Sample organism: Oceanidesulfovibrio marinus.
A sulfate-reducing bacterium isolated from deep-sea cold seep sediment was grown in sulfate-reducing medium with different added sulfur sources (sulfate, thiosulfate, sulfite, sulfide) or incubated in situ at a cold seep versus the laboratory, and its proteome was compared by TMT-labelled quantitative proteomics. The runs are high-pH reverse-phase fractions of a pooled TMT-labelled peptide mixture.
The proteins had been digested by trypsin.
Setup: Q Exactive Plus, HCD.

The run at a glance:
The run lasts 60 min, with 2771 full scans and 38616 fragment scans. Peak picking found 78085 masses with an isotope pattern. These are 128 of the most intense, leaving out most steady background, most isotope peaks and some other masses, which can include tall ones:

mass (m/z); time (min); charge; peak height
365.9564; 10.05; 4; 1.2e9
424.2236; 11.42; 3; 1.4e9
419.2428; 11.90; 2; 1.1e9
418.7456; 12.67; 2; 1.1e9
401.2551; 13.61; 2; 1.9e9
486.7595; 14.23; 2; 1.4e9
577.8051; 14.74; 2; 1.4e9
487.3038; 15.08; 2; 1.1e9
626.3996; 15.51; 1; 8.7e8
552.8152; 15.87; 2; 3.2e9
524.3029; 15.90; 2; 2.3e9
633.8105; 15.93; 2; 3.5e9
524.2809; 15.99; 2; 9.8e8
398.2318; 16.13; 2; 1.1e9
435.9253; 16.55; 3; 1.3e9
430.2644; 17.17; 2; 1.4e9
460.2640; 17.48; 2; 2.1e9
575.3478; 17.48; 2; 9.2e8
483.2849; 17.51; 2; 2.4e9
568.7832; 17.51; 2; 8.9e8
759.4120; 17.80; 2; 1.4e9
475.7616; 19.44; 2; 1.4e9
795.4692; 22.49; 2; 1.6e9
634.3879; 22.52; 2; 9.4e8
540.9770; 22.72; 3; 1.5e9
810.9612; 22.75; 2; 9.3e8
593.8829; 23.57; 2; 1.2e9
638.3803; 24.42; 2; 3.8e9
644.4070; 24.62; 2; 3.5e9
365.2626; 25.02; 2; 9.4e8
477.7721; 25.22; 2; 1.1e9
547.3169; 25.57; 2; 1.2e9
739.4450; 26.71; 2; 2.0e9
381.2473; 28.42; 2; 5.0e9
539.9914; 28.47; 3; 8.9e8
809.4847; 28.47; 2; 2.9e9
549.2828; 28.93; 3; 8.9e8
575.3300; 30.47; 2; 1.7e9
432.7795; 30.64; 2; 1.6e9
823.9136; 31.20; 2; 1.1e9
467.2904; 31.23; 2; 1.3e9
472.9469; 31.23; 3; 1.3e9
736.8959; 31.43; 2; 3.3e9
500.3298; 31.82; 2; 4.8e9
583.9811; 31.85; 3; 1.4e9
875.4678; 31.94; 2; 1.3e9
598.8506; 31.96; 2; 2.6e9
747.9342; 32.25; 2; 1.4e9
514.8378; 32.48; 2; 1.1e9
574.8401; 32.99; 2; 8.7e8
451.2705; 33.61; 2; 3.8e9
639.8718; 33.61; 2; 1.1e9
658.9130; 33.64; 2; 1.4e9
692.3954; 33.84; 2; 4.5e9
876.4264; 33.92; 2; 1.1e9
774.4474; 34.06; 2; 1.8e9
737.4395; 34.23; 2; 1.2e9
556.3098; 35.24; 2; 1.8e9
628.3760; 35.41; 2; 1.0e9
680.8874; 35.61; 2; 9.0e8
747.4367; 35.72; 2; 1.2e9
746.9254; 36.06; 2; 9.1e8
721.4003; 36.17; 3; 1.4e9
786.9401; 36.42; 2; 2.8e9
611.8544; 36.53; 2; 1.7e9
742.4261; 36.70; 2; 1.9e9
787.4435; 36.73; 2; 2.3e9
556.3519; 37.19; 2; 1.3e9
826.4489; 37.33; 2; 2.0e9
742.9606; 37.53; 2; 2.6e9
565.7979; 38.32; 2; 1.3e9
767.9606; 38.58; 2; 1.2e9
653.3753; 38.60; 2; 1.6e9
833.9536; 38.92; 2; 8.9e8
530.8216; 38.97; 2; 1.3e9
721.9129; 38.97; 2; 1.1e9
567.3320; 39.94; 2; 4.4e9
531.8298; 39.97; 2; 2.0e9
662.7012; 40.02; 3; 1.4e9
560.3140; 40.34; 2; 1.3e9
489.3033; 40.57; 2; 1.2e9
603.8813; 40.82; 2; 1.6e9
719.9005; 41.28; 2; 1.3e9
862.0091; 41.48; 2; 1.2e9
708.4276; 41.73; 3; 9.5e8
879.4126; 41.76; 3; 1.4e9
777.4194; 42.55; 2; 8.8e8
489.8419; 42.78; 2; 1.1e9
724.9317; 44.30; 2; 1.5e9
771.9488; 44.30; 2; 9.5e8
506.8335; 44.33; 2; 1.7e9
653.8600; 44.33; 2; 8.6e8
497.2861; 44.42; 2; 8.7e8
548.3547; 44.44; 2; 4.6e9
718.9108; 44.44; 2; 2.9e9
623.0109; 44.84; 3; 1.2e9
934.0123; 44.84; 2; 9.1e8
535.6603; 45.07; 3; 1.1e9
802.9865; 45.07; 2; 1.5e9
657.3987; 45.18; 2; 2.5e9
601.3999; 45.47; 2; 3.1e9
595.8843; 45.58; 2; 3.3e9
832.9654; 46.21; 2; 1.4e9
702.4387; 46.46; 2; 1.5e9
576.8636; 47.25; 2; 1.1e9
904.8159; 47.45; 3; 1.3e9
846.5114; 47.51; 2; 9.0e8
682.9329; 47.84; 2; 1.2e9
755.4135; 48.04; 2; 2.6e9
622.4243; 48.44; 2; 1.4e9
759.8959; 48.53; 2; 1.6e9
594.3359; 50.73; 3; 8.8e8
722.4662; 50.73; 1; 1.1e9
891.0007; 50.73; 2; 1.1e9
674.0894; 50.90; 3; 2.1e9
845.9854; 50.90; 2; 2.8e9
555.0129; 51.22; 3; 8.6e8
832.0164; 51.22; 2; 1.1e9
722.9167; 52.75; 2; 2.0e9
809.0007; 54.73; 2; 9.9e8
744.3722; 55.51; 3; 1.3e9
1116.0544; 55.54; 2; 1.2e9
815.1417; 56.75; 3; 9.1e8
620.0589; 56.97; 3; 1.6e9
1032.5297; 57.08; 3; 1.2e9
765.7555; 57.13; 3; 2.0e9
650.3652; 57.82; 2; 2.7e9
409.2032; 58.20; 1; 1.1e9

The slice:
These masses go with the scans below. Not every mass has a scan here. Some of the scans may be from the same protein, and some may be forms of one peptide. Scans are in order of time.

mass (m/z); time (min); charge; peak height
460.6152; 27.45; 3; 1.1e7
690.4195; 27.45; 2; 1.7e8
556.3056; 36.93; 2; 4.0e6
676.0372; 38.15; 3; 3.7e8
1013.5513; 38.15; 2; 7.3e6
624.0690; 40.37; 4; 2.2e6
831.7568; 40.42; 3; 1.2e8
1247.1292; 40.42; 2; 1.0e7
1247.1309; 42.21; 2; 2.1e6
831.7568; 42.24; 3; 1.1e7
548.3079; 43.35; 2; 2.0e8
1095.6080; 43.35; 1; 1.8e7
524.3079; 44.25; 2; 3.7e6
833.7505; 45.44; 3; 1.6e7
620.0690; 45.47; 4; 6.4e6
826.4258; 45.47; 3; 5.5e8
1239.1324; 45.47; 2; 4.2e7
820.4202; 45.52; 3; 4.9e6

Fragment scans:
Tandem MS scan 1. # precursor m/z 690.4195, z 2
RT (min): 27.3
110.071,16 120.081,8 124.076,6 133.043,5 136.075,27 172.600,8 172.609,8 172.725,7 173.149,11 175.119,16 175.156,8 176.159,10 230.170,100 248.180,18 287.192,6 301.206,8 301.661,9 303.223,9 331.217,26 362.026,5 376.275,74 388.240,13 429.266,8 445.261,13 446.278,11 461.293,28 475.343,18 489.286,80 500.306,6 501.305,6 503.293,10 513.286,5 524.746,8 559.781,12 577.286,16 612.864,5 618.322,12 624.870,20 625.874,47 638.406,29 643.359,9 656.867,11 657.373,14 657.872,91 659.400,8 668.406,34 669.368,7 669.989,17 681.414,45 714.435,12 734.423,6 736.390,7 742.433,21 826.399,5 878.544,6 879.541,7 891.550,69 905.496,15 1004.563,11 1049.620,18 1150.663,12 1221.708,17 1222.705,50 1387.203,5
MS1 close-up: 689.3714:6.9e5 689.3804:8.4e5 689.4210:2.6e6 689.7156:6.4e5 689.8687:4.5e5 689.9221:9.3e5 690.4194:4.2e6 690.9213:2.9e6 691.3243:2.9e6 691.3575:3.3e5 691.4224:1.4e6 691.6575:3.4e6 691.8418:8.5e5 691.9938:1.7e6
Explained peaks:
- y1, 376.275
- y2, 475.343
- y3, 638.406
- y6, 891.550
- y6++, 446.278
- y8, 1049.620
- b1, 331.217
- b2, 388.240
- b3, 489.286
- b5, 643.359
- b6, 742.433
- b7, 905.496
- b8, 1004.563
- a1, 303.223
- a3, 461.293
- a6, 714.435
- precursor-H2O++, 681.414
- imm Y, 136.075
- whole tag, 230.170
Peptide: [+229.1629]-TGTPGVYVK[+229.1629], probability 0.99

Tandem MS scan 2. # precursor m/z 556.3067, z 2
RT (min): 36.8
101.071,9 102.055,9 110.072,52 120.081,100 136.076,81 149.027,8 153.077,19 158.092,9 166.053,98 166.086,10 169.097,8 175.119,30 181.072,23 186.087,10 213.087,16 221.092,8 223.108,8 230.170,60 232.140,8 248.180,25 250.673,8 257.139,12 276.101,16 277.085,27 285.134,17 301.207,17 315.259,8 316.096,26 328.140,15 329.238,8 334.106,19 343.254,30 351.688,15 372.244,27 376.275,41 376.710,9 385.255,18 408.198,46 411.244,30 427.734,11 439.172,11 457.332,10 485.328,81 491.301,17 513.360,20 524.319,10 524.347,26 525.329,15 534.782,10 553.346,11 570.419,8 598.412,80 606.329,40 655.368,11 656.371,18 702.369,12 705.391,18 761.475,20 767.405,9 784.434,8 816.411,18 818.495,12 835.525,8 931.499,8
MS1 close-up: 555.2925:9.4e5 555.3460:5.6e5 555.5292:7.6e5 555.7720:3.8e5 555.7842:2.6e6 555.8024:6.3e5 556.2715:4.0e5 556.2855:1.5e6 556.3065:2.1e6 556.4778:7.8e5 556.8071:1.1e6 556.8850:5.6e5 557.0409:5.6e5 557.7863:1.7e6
Explained peaks:
- y1, 166.053
- b1, 301.207
- b2, 372.244
- b3, 485.328
- b4, 598.412
- b5, 761.475
- b6, 818.495
- y1-CH4SO, 102.055
- y2-H2O, 276.101
- y2-NH3, 277.085
- y3-NH3, 334.106
- a3, 457.332
- a4, 570.419
- imm Q, 101.071
- imm Y, 136.076
- whole tag, 230.170
Peptide: [+229.1629]-AALIYGQM[+15.9949], probability 0.99

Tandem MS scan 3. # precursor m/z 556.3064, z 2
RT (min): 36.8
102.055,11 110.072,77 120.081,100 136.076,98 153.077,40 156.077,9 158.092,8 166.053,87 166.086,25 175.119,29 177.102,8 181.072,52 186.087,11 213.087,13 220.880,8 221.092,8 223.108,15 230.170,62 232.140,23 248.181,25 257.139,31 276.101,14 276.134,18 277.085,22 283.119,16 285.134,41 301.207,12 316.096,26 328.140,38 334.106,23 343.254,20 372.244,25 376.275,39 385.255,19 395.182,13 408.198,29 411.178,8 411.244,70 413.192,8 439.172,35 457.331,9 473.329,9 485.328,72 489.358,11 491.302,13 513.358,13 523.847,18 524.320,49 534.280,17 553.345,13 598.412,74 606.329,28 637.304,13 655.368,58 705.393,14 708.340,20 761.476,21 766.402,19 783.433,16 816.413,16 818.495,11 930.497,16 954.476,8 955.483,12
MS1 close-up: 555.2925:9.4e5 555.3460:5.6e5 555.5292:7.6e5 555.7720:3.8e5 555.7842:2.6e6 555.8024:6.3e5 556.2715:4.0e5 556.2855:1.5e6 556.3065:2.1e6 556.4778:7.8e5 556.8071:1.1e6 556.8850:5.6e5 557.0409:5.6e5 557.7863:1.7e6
Same precursor as scan 2 and at about the same time. Shared peaks include that scan's b1, b2, b3, b4, b5, b6 and y1.
Explained peaks:
- y1, 166.053
- b1, 301.207
- b2, 372.244
- b3, 485.328
- b4, 598.412
- b5, 761.476
- b6, 818.495
- y1-CH4SO, 102.055
- y2-H2O, 276.101
- y2-NH3, 277.085
- y3-NH3, 334.106
- a3, 457.331
- imm Y, 136.076
- whole tag, 230.170
Peptide: [+229.1629]-AALIYGQM[+15.9949], probability 0.99

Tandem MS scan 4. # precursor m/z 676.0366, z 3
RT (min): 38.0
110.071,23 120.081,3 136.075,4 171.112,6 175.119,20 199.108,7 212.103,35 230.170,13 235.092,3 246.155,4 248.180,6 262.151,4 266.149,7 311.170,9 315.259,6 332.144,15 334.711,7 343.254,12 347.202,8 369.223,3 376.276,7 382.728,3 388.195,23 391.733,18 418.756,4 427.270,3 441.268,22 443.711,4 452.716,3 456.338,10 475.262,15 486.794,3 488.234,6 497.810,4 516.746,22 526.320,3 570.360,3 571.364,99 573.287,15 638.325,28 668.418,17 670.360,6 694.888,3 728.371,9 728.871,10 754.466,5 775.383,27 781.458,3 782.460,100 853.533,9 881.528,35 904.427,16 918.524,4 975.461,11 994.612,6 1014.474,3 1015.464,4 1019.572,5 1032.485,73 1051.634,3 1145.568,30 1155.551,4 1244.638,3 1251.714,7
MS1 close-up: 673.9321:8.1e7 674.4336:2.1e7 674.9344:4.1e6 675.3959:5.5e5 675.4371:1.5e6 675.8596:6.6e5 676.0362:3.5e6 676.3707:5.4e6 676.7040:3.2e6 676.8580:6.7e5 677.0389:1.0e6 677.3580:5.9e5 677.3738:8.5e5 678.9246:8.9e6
Explained peaks:
- y1, 175.119
- y2, 246.155
- y3, 347.202
- y4, 475.262
- y5, 638.325
- y6, 775.383
- y6++, 388.195
- y7, 904.427
- y7++, 452.716
- y8, 975.461
- y8++, 488.234
- y9, 1032.485
- y9++, 516.746
- y10, 1145.568
- y10++, 573.287
- y11, 1244.638
- y13++, 728.371
- b1, 343.254
- b2, 456.338
- b3, 571.364
- b4, 668.418
- b5, 782.460
- b6, 881.528
- b7, 994.612
- b8, 1051.634
- b10, 1251.714
- b11++, 694.888
- y7-H2O++, 443.711
- y9-H2O, 1014.474
- y9-NH3, 1015.464
- a1, 315.259
- a5, 754.466
- a6, 853.533
- precursor-NH3+++, 670.360
- int(LG), 171.112
- int(PN), 212.103
- int(PNV), 311.170
- imm H, 110.071
- imm Y, 136.075
- whole tag, 230.170
- y13++ iso1, 728.871
Peptide: [+229.1629]-ILDPNVLGAEHYQTAR, probability 0.99

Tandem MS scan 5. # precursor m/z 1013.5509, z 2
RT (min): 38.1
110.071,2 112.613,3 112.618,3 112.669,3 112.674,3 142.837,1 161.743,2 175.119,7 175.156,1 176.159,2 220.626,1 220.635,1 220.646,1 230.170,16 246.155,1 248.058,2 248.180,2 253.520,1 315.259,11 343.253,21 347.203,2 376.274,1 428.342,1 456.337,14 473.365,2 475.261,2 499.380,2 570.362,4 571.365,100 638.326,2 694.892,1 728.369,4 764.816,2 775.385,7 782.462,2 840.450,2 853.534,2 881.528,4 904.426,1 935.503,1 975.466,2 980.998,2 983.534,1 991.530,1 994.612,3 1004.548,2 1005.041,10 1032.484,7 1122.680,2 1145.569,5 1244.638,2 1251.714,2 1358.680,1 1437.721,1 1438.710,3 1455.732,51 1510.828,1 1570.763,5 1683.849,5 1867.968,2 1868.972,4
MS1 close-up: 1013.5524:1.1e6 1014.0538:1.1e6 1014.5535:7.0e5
Same neutral mass as scan 4, at another charge and at about the same time. The peaks in common include scan 4's y5, y6, y7, y8, y9, y10, y11 and y13++.
Explained peaks:
- y1, 175.119
- y2, 246.155
- y3, 347.203
- y4, 475.261
- y5, 638.326
- y6, 775.385
- y7, 904.426
- y8, 975.466
- y9, 1032.484
- y10, 1145.569
- y11, 1244.638
- y12, 1358.680
- y13, 1455.732
- y13++, 728.369
- y14, 1570.763
- y15, 1683.849
- b1, 343.253
- b2, 456.337
- b3, 571.365
- b5, 782.462
- b6, 881.528
- b7, 994.612
- b9, 1122.680
- b10, 1251.714
- b11++, 694.892
- b13++, 840.450
- y13-H2O, 1437.721
- y13-NH3, 1438.710
- a1, 315.259
- a2, 428.342
- a6, 853.534
- precursor-H2O++, 1004.548
- precursor-NH3++, 1005.041
- imm H, 110.071
- whole tag, 230.170
Peptide: [+229.1629]-ILDPNVLGAEHYQTAR, probability 0.99

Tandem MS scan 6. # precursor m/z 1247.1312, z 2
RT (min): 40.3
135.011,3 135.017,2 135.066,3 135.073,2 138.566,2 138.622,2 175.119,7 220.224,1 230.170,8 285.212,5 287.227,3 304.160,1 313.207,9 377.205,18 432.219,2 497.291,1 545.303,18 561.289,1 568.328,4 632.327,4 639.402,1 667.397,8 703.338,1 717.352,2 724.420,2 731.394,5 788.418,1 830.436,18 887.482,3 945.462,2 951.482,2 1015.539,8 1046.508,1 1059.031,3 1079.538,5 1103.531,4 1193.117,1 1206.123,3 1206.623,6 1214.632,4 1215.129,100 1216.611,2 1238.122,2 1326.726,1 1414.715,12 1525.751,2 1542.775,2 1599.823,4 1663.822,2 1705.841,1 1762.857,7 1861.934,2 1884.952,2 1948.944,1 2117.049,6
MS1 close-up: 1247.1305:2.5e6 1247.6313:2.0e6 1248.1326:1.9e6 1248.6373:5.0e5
Explained peaks:
- y1, 175.119
- y2, 304.160
- y3, 432.219
- y4, 545.303
- y6, 717.352
- y7, 830.436
- y8, 945.462
- y9, 1046.508
- y10, 1103.531
- y11, 1216.611
- y13, 1414.715
- y14, 1542.775
- y15, 1705.841
- y16, 1762.857
- y17, 1861.934
- y20, 2117.049
- y20++, 1059.031
- b1, 377.205
- b3, 561.289
- b4, 632.327
- b5, 731.394
- b6, 788.418
- b7, 951.482
- b8, 1079.538
- b14, 1663.822
- b17, 1948.944
- y14-NH3, 1525.751
- b3-CH4SO, 497.291
- b4-CH4SO, 568.328
- b5-CH4SO, 667.397
- b6-CH4SO, 724.420
- b7-CH4SO, 887.482
- b8-CH4SO, 1015.539
- b11-CH4SO, 1326.726
- b14-CH4SO, 1599.823
- b17-CH4SO, 1884.952
- precursor-CH4SO++, 1215.129
- precursor-H2O++, 1238.122
- whole tag, 230.170
Peptide: [+229.1629]-M[+15.9949]PSAVGYQPTLGTDLGDLQER, probability 0.99

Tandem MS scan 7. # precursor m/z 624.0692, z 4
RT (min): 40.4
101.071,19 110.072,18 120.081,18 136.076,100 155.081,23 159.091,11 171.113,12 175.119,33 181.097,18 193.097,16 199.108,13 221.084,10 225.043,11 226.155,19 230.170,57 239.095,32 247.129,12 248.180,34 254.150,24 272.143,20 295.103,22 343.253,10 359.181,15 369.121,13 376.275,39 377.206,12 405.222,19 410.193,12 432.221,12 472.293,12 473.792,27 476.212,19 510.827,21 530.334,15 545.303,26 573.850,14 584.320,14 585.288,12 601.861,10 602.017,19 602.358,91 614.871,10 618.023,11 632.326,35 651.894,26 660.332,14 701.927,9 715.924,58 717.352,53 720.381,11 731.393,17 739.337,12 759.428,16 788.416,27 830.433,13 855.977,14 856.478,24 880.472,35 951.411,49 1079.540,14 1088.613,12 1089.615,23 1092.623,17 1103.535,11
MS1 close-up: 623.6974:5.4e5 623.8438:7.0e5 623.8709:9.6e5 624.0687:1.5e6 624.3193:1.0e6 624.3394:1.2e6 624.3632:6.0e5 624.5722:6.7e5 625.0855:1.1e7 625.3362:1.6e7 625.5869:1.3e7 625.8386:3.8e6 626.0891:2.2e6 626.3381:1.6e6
The same neutral mass as scan 6, at another charge and at about the same time. Shared peaks include scan 6's b6, b8, y1, y3, y4, y6, y7 and y10.
Explained peaks:
- y1, 175.119
- y3, 432.221
- y4, 545.303
- y5, 660.332
- y6, 717.352
- y6++, 359.181
- y7, 830.433
- y10, 1103.535
- b1, 377.206
- b4, 632.326
- b5, 731.393
- b6, 788.416
- b8, 1079.540
- int(PTLGTD), 585.288
- imm Q, 101.071
- imm Y, 136.076
- whole tag, 230.170
Peptide: [+229.1629]-M[+15.9949]PSAVGYQPTLGTDLGDLQER, probability 0.99

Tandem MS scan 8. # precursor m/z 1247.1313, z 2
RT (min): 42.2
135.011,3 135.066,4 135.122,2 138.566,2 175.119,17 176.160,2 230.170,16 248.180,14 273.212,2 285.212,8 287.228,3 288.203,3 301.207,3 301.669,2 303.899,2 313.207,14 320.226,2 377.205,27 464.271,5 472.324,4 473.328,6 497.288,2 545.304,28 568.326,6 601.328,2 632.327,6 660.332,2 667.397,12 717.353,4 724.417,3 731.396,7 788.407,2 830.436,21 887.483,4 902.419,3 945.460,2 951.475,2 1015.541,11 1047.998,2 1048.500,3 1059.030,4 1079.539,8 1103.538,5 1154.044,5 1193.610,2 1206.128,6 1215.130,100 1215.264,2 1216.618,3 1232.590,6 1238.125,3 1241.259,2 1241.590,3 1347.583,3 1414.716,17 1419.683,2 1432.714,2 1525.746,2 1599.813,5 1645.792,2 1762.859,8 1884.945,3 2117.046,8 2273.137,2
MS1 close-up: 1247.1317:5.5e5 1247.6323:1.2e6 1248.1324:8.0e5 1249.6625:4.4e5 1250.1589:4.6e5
The same precursor as scan 6, but 2 min later. Recurring here: that scan's y7, y8, y10, y11, y13, y16, y20 and y20++.
Explained peaks:
- y1, 175.119
- y4, 545.304
- y5, 660.332
- y6, 717.353
- y7, 830.436
- y8, 945.460
- y10, 1103.538
- y11, 1216.618
- y13, 1414.716
- y16, 1762.859
- y20, 2117.046
- y20++, 1059.030
- b1, 377.205
- b4, 632.327
- b5, 731.396
- b7, 951.475
- b8, 1079.539
- y14-NH3, 1525.746
- b3-CH4SO, 497.288
- b4-CH4SO, 568.326
- b5-CH4SO, 667.397
- b6-CH4SO, 724.417
- b7-CH4SO, 887.483
- b8-CH4SO, 1015.541
- b14-CH4SO, 1599.813
- b14-H2O, 1645.792
- b17-CH4SO, 1884.945
- precursor-CH4SO++, 1215.130
- precursor-H2O++, 1238.125
- whole tag, 230.170
Peptide: [+229.1629]-M[+15.9949]PSAVGYQPTLGTDLGDLQER, probability 0.99

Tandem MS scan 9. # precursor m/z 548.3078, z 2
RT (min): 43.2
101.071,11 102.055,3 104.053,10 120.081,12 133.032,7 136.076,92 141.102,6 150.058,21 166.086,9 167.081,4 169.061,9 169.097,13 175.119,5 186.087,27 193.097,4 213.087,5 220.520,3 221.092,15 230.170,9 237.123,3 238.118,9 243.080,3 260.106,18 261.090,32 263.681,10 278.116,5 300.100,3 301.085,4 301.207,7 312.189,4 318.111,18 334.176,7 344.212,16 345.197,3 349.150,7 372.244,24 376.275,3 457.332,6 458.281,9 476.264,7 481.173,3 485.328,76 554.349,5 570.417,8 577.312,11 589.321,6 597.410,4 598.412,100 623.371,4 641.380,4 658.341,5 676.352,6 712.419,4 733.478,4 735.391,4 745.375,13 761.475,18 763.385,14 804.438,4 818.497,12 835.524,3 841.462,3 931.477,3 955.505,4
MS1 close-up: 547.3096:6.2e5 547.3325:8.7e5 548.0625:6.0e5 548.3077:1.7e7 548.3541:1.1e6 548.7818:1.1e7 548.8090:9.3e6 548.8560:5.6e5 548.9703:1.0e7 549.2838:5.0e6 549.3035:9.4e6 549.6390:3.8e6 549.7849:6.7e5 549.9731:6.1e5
Relative to scan 3, the neutral mass is about 16.00 Da lighter. Shared peaks include scan 3's b1, b2, b3, b4, b5 and b6. Moved by the same mass: scan 3's y1 to 150.058.
Explained peaks:
- y1, 150.058
- y2, 278.116
- b1, 301.207
- b2, 372.244
- b3, 485.328
- b4, 598.412
- b5, 761.475
- b6, 818.497
- y2-H2O, 260.106
- y2-NH3, 261.090
- y3-NH3, 318.111
- y4-NH3, 481.173
- a3, 457.332
- a4, 570.417
- a5, 733.478
- int(GQ), 186.087
- int(YG-CO), 193.097
- int(YG), 221.092
- int(IYG), 334.176
- int(YGQ), 349.150
- imm Q, 101.071
- imm M, 104.053
- imm Y, 136.076
- whole tag, 230.170
Peptide: [+229.1629]-AALIYGQM, probability 0.99

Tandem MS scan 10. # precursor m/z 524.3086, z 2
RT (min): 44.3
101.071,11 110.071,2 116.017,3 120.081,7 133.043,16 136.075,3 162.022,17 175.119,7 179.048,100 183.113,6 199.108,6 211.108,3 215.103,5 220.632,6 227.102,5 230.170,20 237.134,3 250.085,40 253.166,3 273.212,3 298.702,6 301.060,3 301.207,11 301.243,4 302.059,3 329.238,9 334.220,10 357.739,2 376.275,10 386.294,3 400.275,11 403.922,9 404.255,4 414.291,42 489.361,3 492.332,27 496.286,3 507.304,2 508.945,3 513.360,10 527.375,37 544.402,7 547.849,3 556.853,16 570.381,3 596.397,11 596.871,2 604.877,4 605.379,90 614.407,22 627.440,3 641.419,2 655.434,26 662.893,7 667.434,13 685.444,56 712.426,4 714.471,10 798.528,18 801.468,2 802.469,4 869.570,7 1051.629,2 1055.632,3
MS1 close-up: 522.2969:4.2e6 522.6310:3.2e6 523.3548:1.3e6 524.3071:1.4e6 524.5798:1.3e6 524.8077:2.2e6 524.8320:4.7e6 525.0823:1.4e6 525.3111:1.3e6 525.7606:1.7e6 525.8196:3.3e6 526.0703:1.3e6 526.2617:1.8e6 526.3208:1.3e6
Explained peaks:
- y1, 179.048
- y2, 250.085
- b1, 329.238
- b2, 400.275
- b3, 513.360
- b4, 614.407
- b5, 685.444
- b6, 798.528
- b7, 869.570
- b4-H2O, 596.397
- b5-H2O, 667.434
- a1, 301.243
- imm C(cam), 133.043
- whole tag, 230.170
Peptide: [+229.1629]-VALTALAC[+57.0215], probability 0.99

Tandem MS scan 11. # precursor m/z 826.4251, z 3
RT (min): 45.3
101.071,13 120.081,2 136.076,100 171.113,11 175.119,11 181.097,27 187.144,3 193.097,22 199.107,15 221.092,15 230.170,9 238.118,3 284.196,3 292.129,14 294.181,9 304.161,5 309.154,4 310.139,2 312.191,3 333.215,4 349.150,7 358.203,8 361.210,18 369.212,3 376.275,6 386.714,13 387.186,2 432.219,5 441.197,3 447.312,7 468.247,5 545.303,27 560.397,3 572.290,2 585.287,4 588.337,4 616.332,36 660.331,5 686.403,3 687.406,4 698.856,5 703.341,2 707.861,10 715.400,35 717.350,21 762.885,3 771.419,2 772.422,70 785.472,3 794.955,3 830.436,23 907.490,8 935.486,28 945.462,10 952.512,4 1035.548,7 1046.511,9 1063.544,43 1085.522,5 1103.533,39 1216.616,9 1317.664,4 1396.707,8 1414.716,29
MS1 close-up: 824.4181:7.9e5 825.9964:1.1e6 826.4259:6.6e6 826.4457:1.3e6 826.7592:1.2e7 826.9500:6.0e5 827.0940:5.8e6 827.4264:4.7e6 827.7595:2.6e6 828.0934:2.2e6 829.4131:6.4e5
Relative to scan 7, this peptide measures about 15.99 Da lighter. The peaks in common include that scan's y1, y3, y5, y6, y7 and y10. Shifted by that mass: that scan's b1 to 361.210, b4 to 616.332, b5 to 715.400, b6 to 772.422, b8 to 1063.544.
Explained peaks:
- y1, 175.119
- y2, 304.161
- y3, 432.219
- y5, 660.331
- y6, 717.350
- y7, 830.436
- y8, 945.462
- y9, 1046.511
- y10, 1103.533
- y11, 1216.616
- y12, 1317.664
- y13, 1414.716
- y13++, 707.861
- b1, 361.210
- b4, 616.332
- b5, 715.400
- b6, 772.422
- b7, 935.486
- b8, 1063.544
- y10-H2O, 1085.522
- y13-H2O, 1396.707
- y13-H2O++, 698.856
- y14-H2O++, 762.885
- a1, 333.215
- a4, 588.337
- a5, 687.406
- a7, 907.490
- a8, 1035.548
- int(AV), 171.113
- int(PT-H2O), 181.097
- int(GY-CO), 193.097
- int(PT), 199.107
- int(GY), 221.092
- int(YQ), 292.129
- int(PTL-H2O), 294.181
- int(PTL), 312.191
- int(GYQ), 349.150
- int(PTLG), 369.212
- int(LGTD), 387.186
- int(PTLGTD), 585.287
- imm Q, 101.071
- imm Y, 136.076
- whole tag, 230.170
Peptide: [+229.1629]-MPSAVGYQPTLGTDLGDLQER, probability 0.99

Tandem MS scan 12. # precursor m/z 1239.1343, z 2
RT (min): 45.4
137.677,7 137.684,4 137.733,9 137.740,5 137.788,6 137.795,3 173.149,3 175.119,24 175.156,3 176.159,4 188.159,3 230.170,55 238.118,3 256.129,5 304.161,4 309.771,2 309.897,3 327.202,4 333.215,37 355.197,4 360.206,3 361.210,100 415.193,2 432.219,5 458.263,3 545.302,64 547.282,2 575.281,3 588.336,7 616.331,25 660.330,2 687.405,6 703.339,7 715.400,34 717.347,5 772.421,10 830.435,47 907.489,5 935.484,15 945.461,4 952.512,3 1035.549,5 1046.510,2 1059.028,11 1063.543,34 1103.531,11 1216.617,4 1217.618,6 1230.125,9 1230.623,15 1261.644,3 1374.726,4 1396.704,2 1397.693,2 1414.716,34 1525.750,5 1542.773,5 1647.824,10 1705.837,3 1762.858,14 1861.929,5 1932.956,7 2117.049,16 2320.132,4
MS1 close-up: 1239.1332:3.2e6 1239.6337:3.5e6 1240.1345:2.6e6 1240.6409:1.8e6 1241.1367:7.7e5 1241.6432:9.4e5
The same neutral mass as scan 11, at another charge and at about the same time. Shared peaks include scan 11's y5, y6, y7, y8, y9, y10, y11 and y13.
Explained peaks:
- y1, 175.119
- y2, 304.161
- y3, 432.219
- y5, 660.330
- y6, 717.347
- y7, 830.435
- y8, 945.461
- y9, 1046.510
- y10, 1103.531
- y11, 1216.617
- y13, 1414.716
- y14, 1542.773
- y15, 1705.837
- y16, 1762.858
- y17, 1861.929
- y20, 2117.049
- y20++, 1059.028
- b1, 361.210
- b2, 458.263
- b4, 616.331
- b5, 715.400
- b6, 772.421
- b7, 935.484
- b8, 1063.543
- b10, 1261.644
- b11, 1374.726
- b14, 1647.824
- b17, 1932.956
- y3-NH3, 415.193
- y13-H2O, 1396.704
- y13-NH3, 1397.693
- y14-NH3, 1525.750
- a1, 333.215
- a4, 588.336
- a5, 687.405
- a7, 907.489
- a8, 1035.549
- precursor-H2O++, 1230.125
- precursor-NH3++, 1230.623
- int(PSA-H2O), 238.118
- int(PSA), 256.129
- int(PSAV), 355.197
- int(PSAVGY), 575.281
- whole tag, 230.170
- y11 iso1, 1217.618
Peptide: [+229.1629]-MPSAVGYQPTLGTDLGDLQER, probability 0.99

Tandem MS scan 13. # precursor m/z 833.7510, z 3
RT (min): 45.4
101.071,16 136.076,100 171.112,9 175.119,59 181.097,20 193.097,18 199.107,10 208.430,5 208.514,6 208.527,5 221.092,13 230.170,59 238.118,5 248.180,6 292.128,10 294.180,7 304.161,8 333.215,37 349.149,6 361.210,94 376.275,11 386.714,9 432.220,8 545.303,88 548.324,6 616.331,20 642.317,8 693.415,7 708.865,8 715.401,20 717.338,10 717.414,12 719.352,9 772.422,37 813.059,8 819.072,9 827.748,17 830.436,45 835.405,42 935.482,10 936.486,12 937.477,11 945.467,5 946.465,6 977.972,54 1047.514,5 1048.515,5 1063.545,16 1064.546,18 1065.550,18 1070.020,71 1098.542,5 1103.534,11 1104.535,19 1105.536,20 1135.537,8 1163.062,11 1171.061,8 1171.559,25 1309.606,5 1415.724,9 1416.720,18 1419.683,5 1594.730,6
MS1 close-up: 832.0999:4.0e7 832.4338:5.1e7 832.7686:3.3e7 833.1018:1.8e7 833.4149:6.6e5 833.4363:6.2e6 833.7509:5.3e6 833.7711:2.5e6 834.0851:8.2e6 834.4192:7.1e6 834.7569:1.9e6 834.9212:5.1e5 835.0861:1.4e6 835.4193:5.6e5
Explained peaks: no assignments
Peptide: no peptide assigned

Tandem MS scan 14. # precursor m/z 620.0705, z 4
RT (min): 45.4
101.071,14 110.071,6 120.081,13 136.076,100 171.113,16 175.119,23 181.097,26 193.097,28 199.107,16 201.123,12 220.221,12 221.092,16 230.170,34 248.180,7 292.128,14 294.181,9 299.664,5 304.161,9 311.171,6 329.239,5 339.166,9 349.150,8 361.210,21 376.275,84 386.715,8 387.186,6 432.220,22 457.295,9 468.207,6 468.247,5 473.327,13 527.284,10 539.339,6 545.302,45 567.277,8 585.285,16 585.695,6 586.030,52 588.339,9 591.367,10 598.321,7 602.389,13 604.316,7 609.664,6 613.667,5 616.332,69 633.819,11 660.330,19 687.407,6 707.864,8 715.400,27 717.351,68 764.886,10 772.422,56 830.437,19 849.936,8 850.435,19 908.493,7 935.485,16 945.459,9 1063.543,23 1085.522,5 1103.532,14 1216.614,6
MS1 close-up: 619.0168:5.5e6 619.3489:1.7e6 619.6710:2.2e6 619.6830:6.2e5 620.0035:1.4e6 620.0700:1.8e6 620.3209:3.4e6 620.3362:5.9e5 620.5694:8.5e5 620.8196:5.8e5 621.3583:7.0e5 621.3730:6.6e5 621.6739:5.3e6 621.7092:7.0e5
Same neutral mass as scan 11, at another charge and at about the same time. Recurring here: scan 11's y3, y5, y6, y7, y8, y10, y11 and y13++.
Explained peaks:
- y1, 175.119
- y2, 304.161
- y3, 432.220
- y5, 660.330
- y6, 717.351
- y7, 830.437
- y8, 945.459
- y10, 1103.532
- y11, 1216.614
- y13++, 707.864
- b1, 361.210
- b4, 616.332
- b5, 715.400
- b6, 772.422
- b7, 935.485
- b8, 1063.543
- y10-H2O, 1085.522
- b3-H2O, 527.284
- b4-H2O, 598.321
- a4, 588.339
- a5, 687.407
- int(AV), 171.113
- int(PT-H2O), 181.097
- int(GY-CO), 193.097
- int(PT), 199.107
- int(GY), 221.092
- int(YQ), 292.128
- int(GYQ), 349.150
- int(LGTD), 387.186
- int(PTLGTD), 585.285
- imm Q, 101.071
- imm Y, 136.076
- whole tag, 230.170
Peptide: [+229.1629]-MPSAVGYQPTLGTDLGDLQER, probability 0.99

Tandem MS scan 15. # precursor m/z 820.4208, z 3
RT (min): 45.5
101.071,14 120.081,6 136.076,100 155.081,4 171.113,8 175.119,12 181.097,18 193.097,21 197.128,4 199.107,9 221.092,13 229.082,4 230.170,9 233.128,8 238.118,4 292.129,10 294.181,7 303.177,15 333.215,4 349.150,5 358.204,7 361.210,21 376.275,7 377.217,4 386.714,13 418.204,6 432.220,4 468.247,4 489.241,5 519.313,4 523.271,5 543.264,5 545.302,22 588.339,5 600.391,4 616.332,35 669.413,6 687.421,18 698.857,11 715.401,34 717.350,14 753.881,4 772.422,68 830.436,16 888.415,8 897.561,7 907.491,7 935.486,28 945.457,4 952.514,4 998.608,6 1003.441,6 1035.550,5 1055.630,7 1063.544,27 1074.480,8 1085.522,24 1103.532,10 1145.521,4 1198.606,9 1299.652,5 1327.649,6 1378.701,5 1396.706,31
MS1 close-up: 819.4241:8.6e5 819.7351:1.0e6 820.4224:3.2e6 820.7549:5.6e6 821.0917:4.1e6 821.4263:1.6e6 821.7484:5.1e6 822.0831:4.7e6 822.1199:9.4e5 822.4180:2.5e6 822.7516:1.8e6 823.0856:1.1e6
Against scan 14, this peptide measures about 18.01 Da lighter. The peaks in common include that scan's b6, b7, b8, y1, y3, y6, y7 and y8. Shifted by that mass, divided by the ion's charge: that scan's y10 to 1085.522, y11 to 1198.606, y13++ to 698.857.
Explained peaks:
- y1, 175.119
- y3, 432.220
- y6, 717.350
- y7, 830.436
- y8, 945.457
- y10, 1085.522
- y10++, 543.264
- y11, 1198.606
- y12, 1299.652
- y13, 1396.706
- y13++, 698.857
- b1, 361.210
- b4, 616.332
- b5, 715.401
- b6, 772.422
- b7, 935.486
- b8, 1063.544
- y13-H2O, 1378.701
- y14-H2O++, 753.881
- a1, 333.215
- a4, 588.339
- a7, 907.491
- a8, 1035.550
- int(AV), 171.113
- int(PT-H2O), 181.097
- int(GY-CO), 193.097
- int(PT), 199.107
- int(GY), 221.092
- int(YQ), 292.129
- int(GYQ), 349.150
- imm Q, 101.071
- imm Y, 136.076
- whole tag, 230.170
Peptide: [+229.1629]-MPSAVGYQPTLGT[-18.0106]DLGDLQER, probability 0.75; [+229.1629]-MPSAVGYQPT[-18.0106]LGTDLGDLQER, probability 0.05
The site of the modification is ambiguous.

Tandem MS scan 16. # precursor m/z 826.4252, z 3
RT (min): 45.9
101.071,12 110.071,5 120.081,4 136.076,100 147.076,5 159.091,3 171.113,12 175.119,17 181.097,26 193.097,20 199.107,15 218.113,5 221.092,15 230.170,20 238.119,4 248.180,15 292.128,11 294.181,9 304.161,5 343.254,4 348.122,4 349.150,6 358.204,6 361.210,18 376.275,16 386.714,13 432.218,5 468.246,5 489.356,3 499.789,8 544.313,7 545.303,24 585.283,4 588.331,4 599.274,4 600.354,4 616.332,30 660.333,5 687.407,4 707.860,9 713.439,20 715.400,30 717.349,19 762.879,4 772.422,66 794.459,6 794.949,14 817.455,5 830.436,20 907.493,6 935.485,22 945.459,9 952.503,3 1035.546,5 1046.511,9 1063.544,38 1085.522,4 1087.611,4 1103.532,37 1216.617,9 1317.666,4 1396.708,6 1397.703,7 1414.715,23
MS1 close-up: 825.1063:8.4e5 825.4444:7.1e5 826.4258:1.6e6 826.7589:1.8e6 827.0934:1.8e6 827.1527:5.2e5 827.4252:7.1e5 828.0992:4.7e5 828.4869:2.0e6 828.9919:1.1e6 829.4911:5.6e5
The same neutral mass as scan 12, at another charge. The peaks in common include that scan's y5, y6, y7, y8, y9, y10, y11 and y13.
Explained peaks:
- y1, 175.119
- y2, 304.161
- y3, 432.218
- y5, 660.333
- y6, 717.349
- y7, 830.436
- y8, 945.459
- y9, 1046.511
- y10, 1103.532
- y11, 1216.617
- y12, 1317.666
- y13, 1414.715
- y13++, 707.860
- b1, 361.210
- b4, 616.332
- b5, 715.400
- b6, 772.422
- b7, 935.485
- b8, 1063.544
- y10-H2O, 1085.522
- y13-H2O, 1396.708
- y14-H2O++, 762.879
- a5, 687.407
- a7, 907.493
- a8, 1035.546
- int(AV), 171.113
- int(PT-H2O), 181.097
- int(GY-CO), 193.097
- int(PT), 199.107
- int(GY), 221.092
- int(YQ), 292.128
- int(GYQ), 349.150
- int(PTLGTD), 585.283
- imm Q, 101.071
- imm Y, 136.076
- whole tag, 230.170
- y13-H2O iso1, 1397.703
Peptide: [+229.1629]-MPSAVGYQPTLGTDLGDLQER, probability 0.99

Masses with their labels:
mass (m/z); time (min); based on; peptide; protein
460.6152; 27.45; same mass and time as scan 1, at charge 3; [+229.1629]-TGTPGVYVK[+229.1629]; atpD
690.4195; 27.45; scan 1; [+229.1629]-TGTPGVYVK[+229.1629]; atpD
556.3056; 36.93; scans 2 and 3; [+229.1629]-AALIYGQM[+15.9949]; atpD
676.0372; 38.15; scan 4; [+229.1629]-ILDPNVLGAEHYQTAR; atpD
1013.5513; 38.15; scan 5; [+229.1629]-ILDPNVLGAEHYQTAR; atpD
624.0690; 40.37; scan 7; [+229.1629]-M[+15.9949]PSAVGYQPTLGTDLGDLQER; atpD
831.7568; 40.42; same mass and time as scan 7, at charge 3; [+229.1629]-M[+15.9949]PSAVGYQPTLGTDLGDLQER; atpD
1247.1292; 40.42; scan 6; [+229.1629]-M[+15.9949]PSAVGYQPTLGTDLGDLQER; atpD
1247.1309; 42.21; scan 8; [+229.1629]-M[+15.9949]PSAVGYQPTLGTDLGDLQER; atpD
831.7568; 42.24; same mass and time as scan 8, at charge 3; [+229.1629]-M[+15.9949]PSAVGYQPTLGTDLGDLQER; atpD
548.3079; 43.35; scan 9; [+229.1629]-AALIYGQM; atpD
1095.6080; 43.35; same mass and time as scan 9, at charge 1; [+229.1629]-AALIYGQM; atpD
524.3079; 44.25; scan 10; [+229.1629]-VALTALAC[+57.0215]; atpD
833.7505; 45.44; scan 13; unassigned; -
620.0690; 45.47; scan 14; [+229.1629]-MPSAVGYQPTLGTDLGDLQER; atpD
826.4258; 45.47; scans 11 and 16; [+229.1629]-MPSAVGYQPTLGTDLGDLQER; atpD
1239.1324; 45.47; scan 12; [+229.1629]-MPSAVGYQPTLGTDLGDLQER; atpD
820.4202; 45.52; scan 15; [+229.1629]-MPSAVGYQPTLGT[-18.0106]DLGDLQER (site uncertain); atpD

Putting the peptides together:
- Scans 1, 2, 3, 4, 5, 6, 7, 8, 9, 10, 11, 12, 14, 15 and 16: 5 peptides of ATP synthase subunit beta (atpD, A0A6P1ZNR4). These scans cover residues 209-216, 226-233, 269-289, 351-366 and 419-427 of its 471 residues.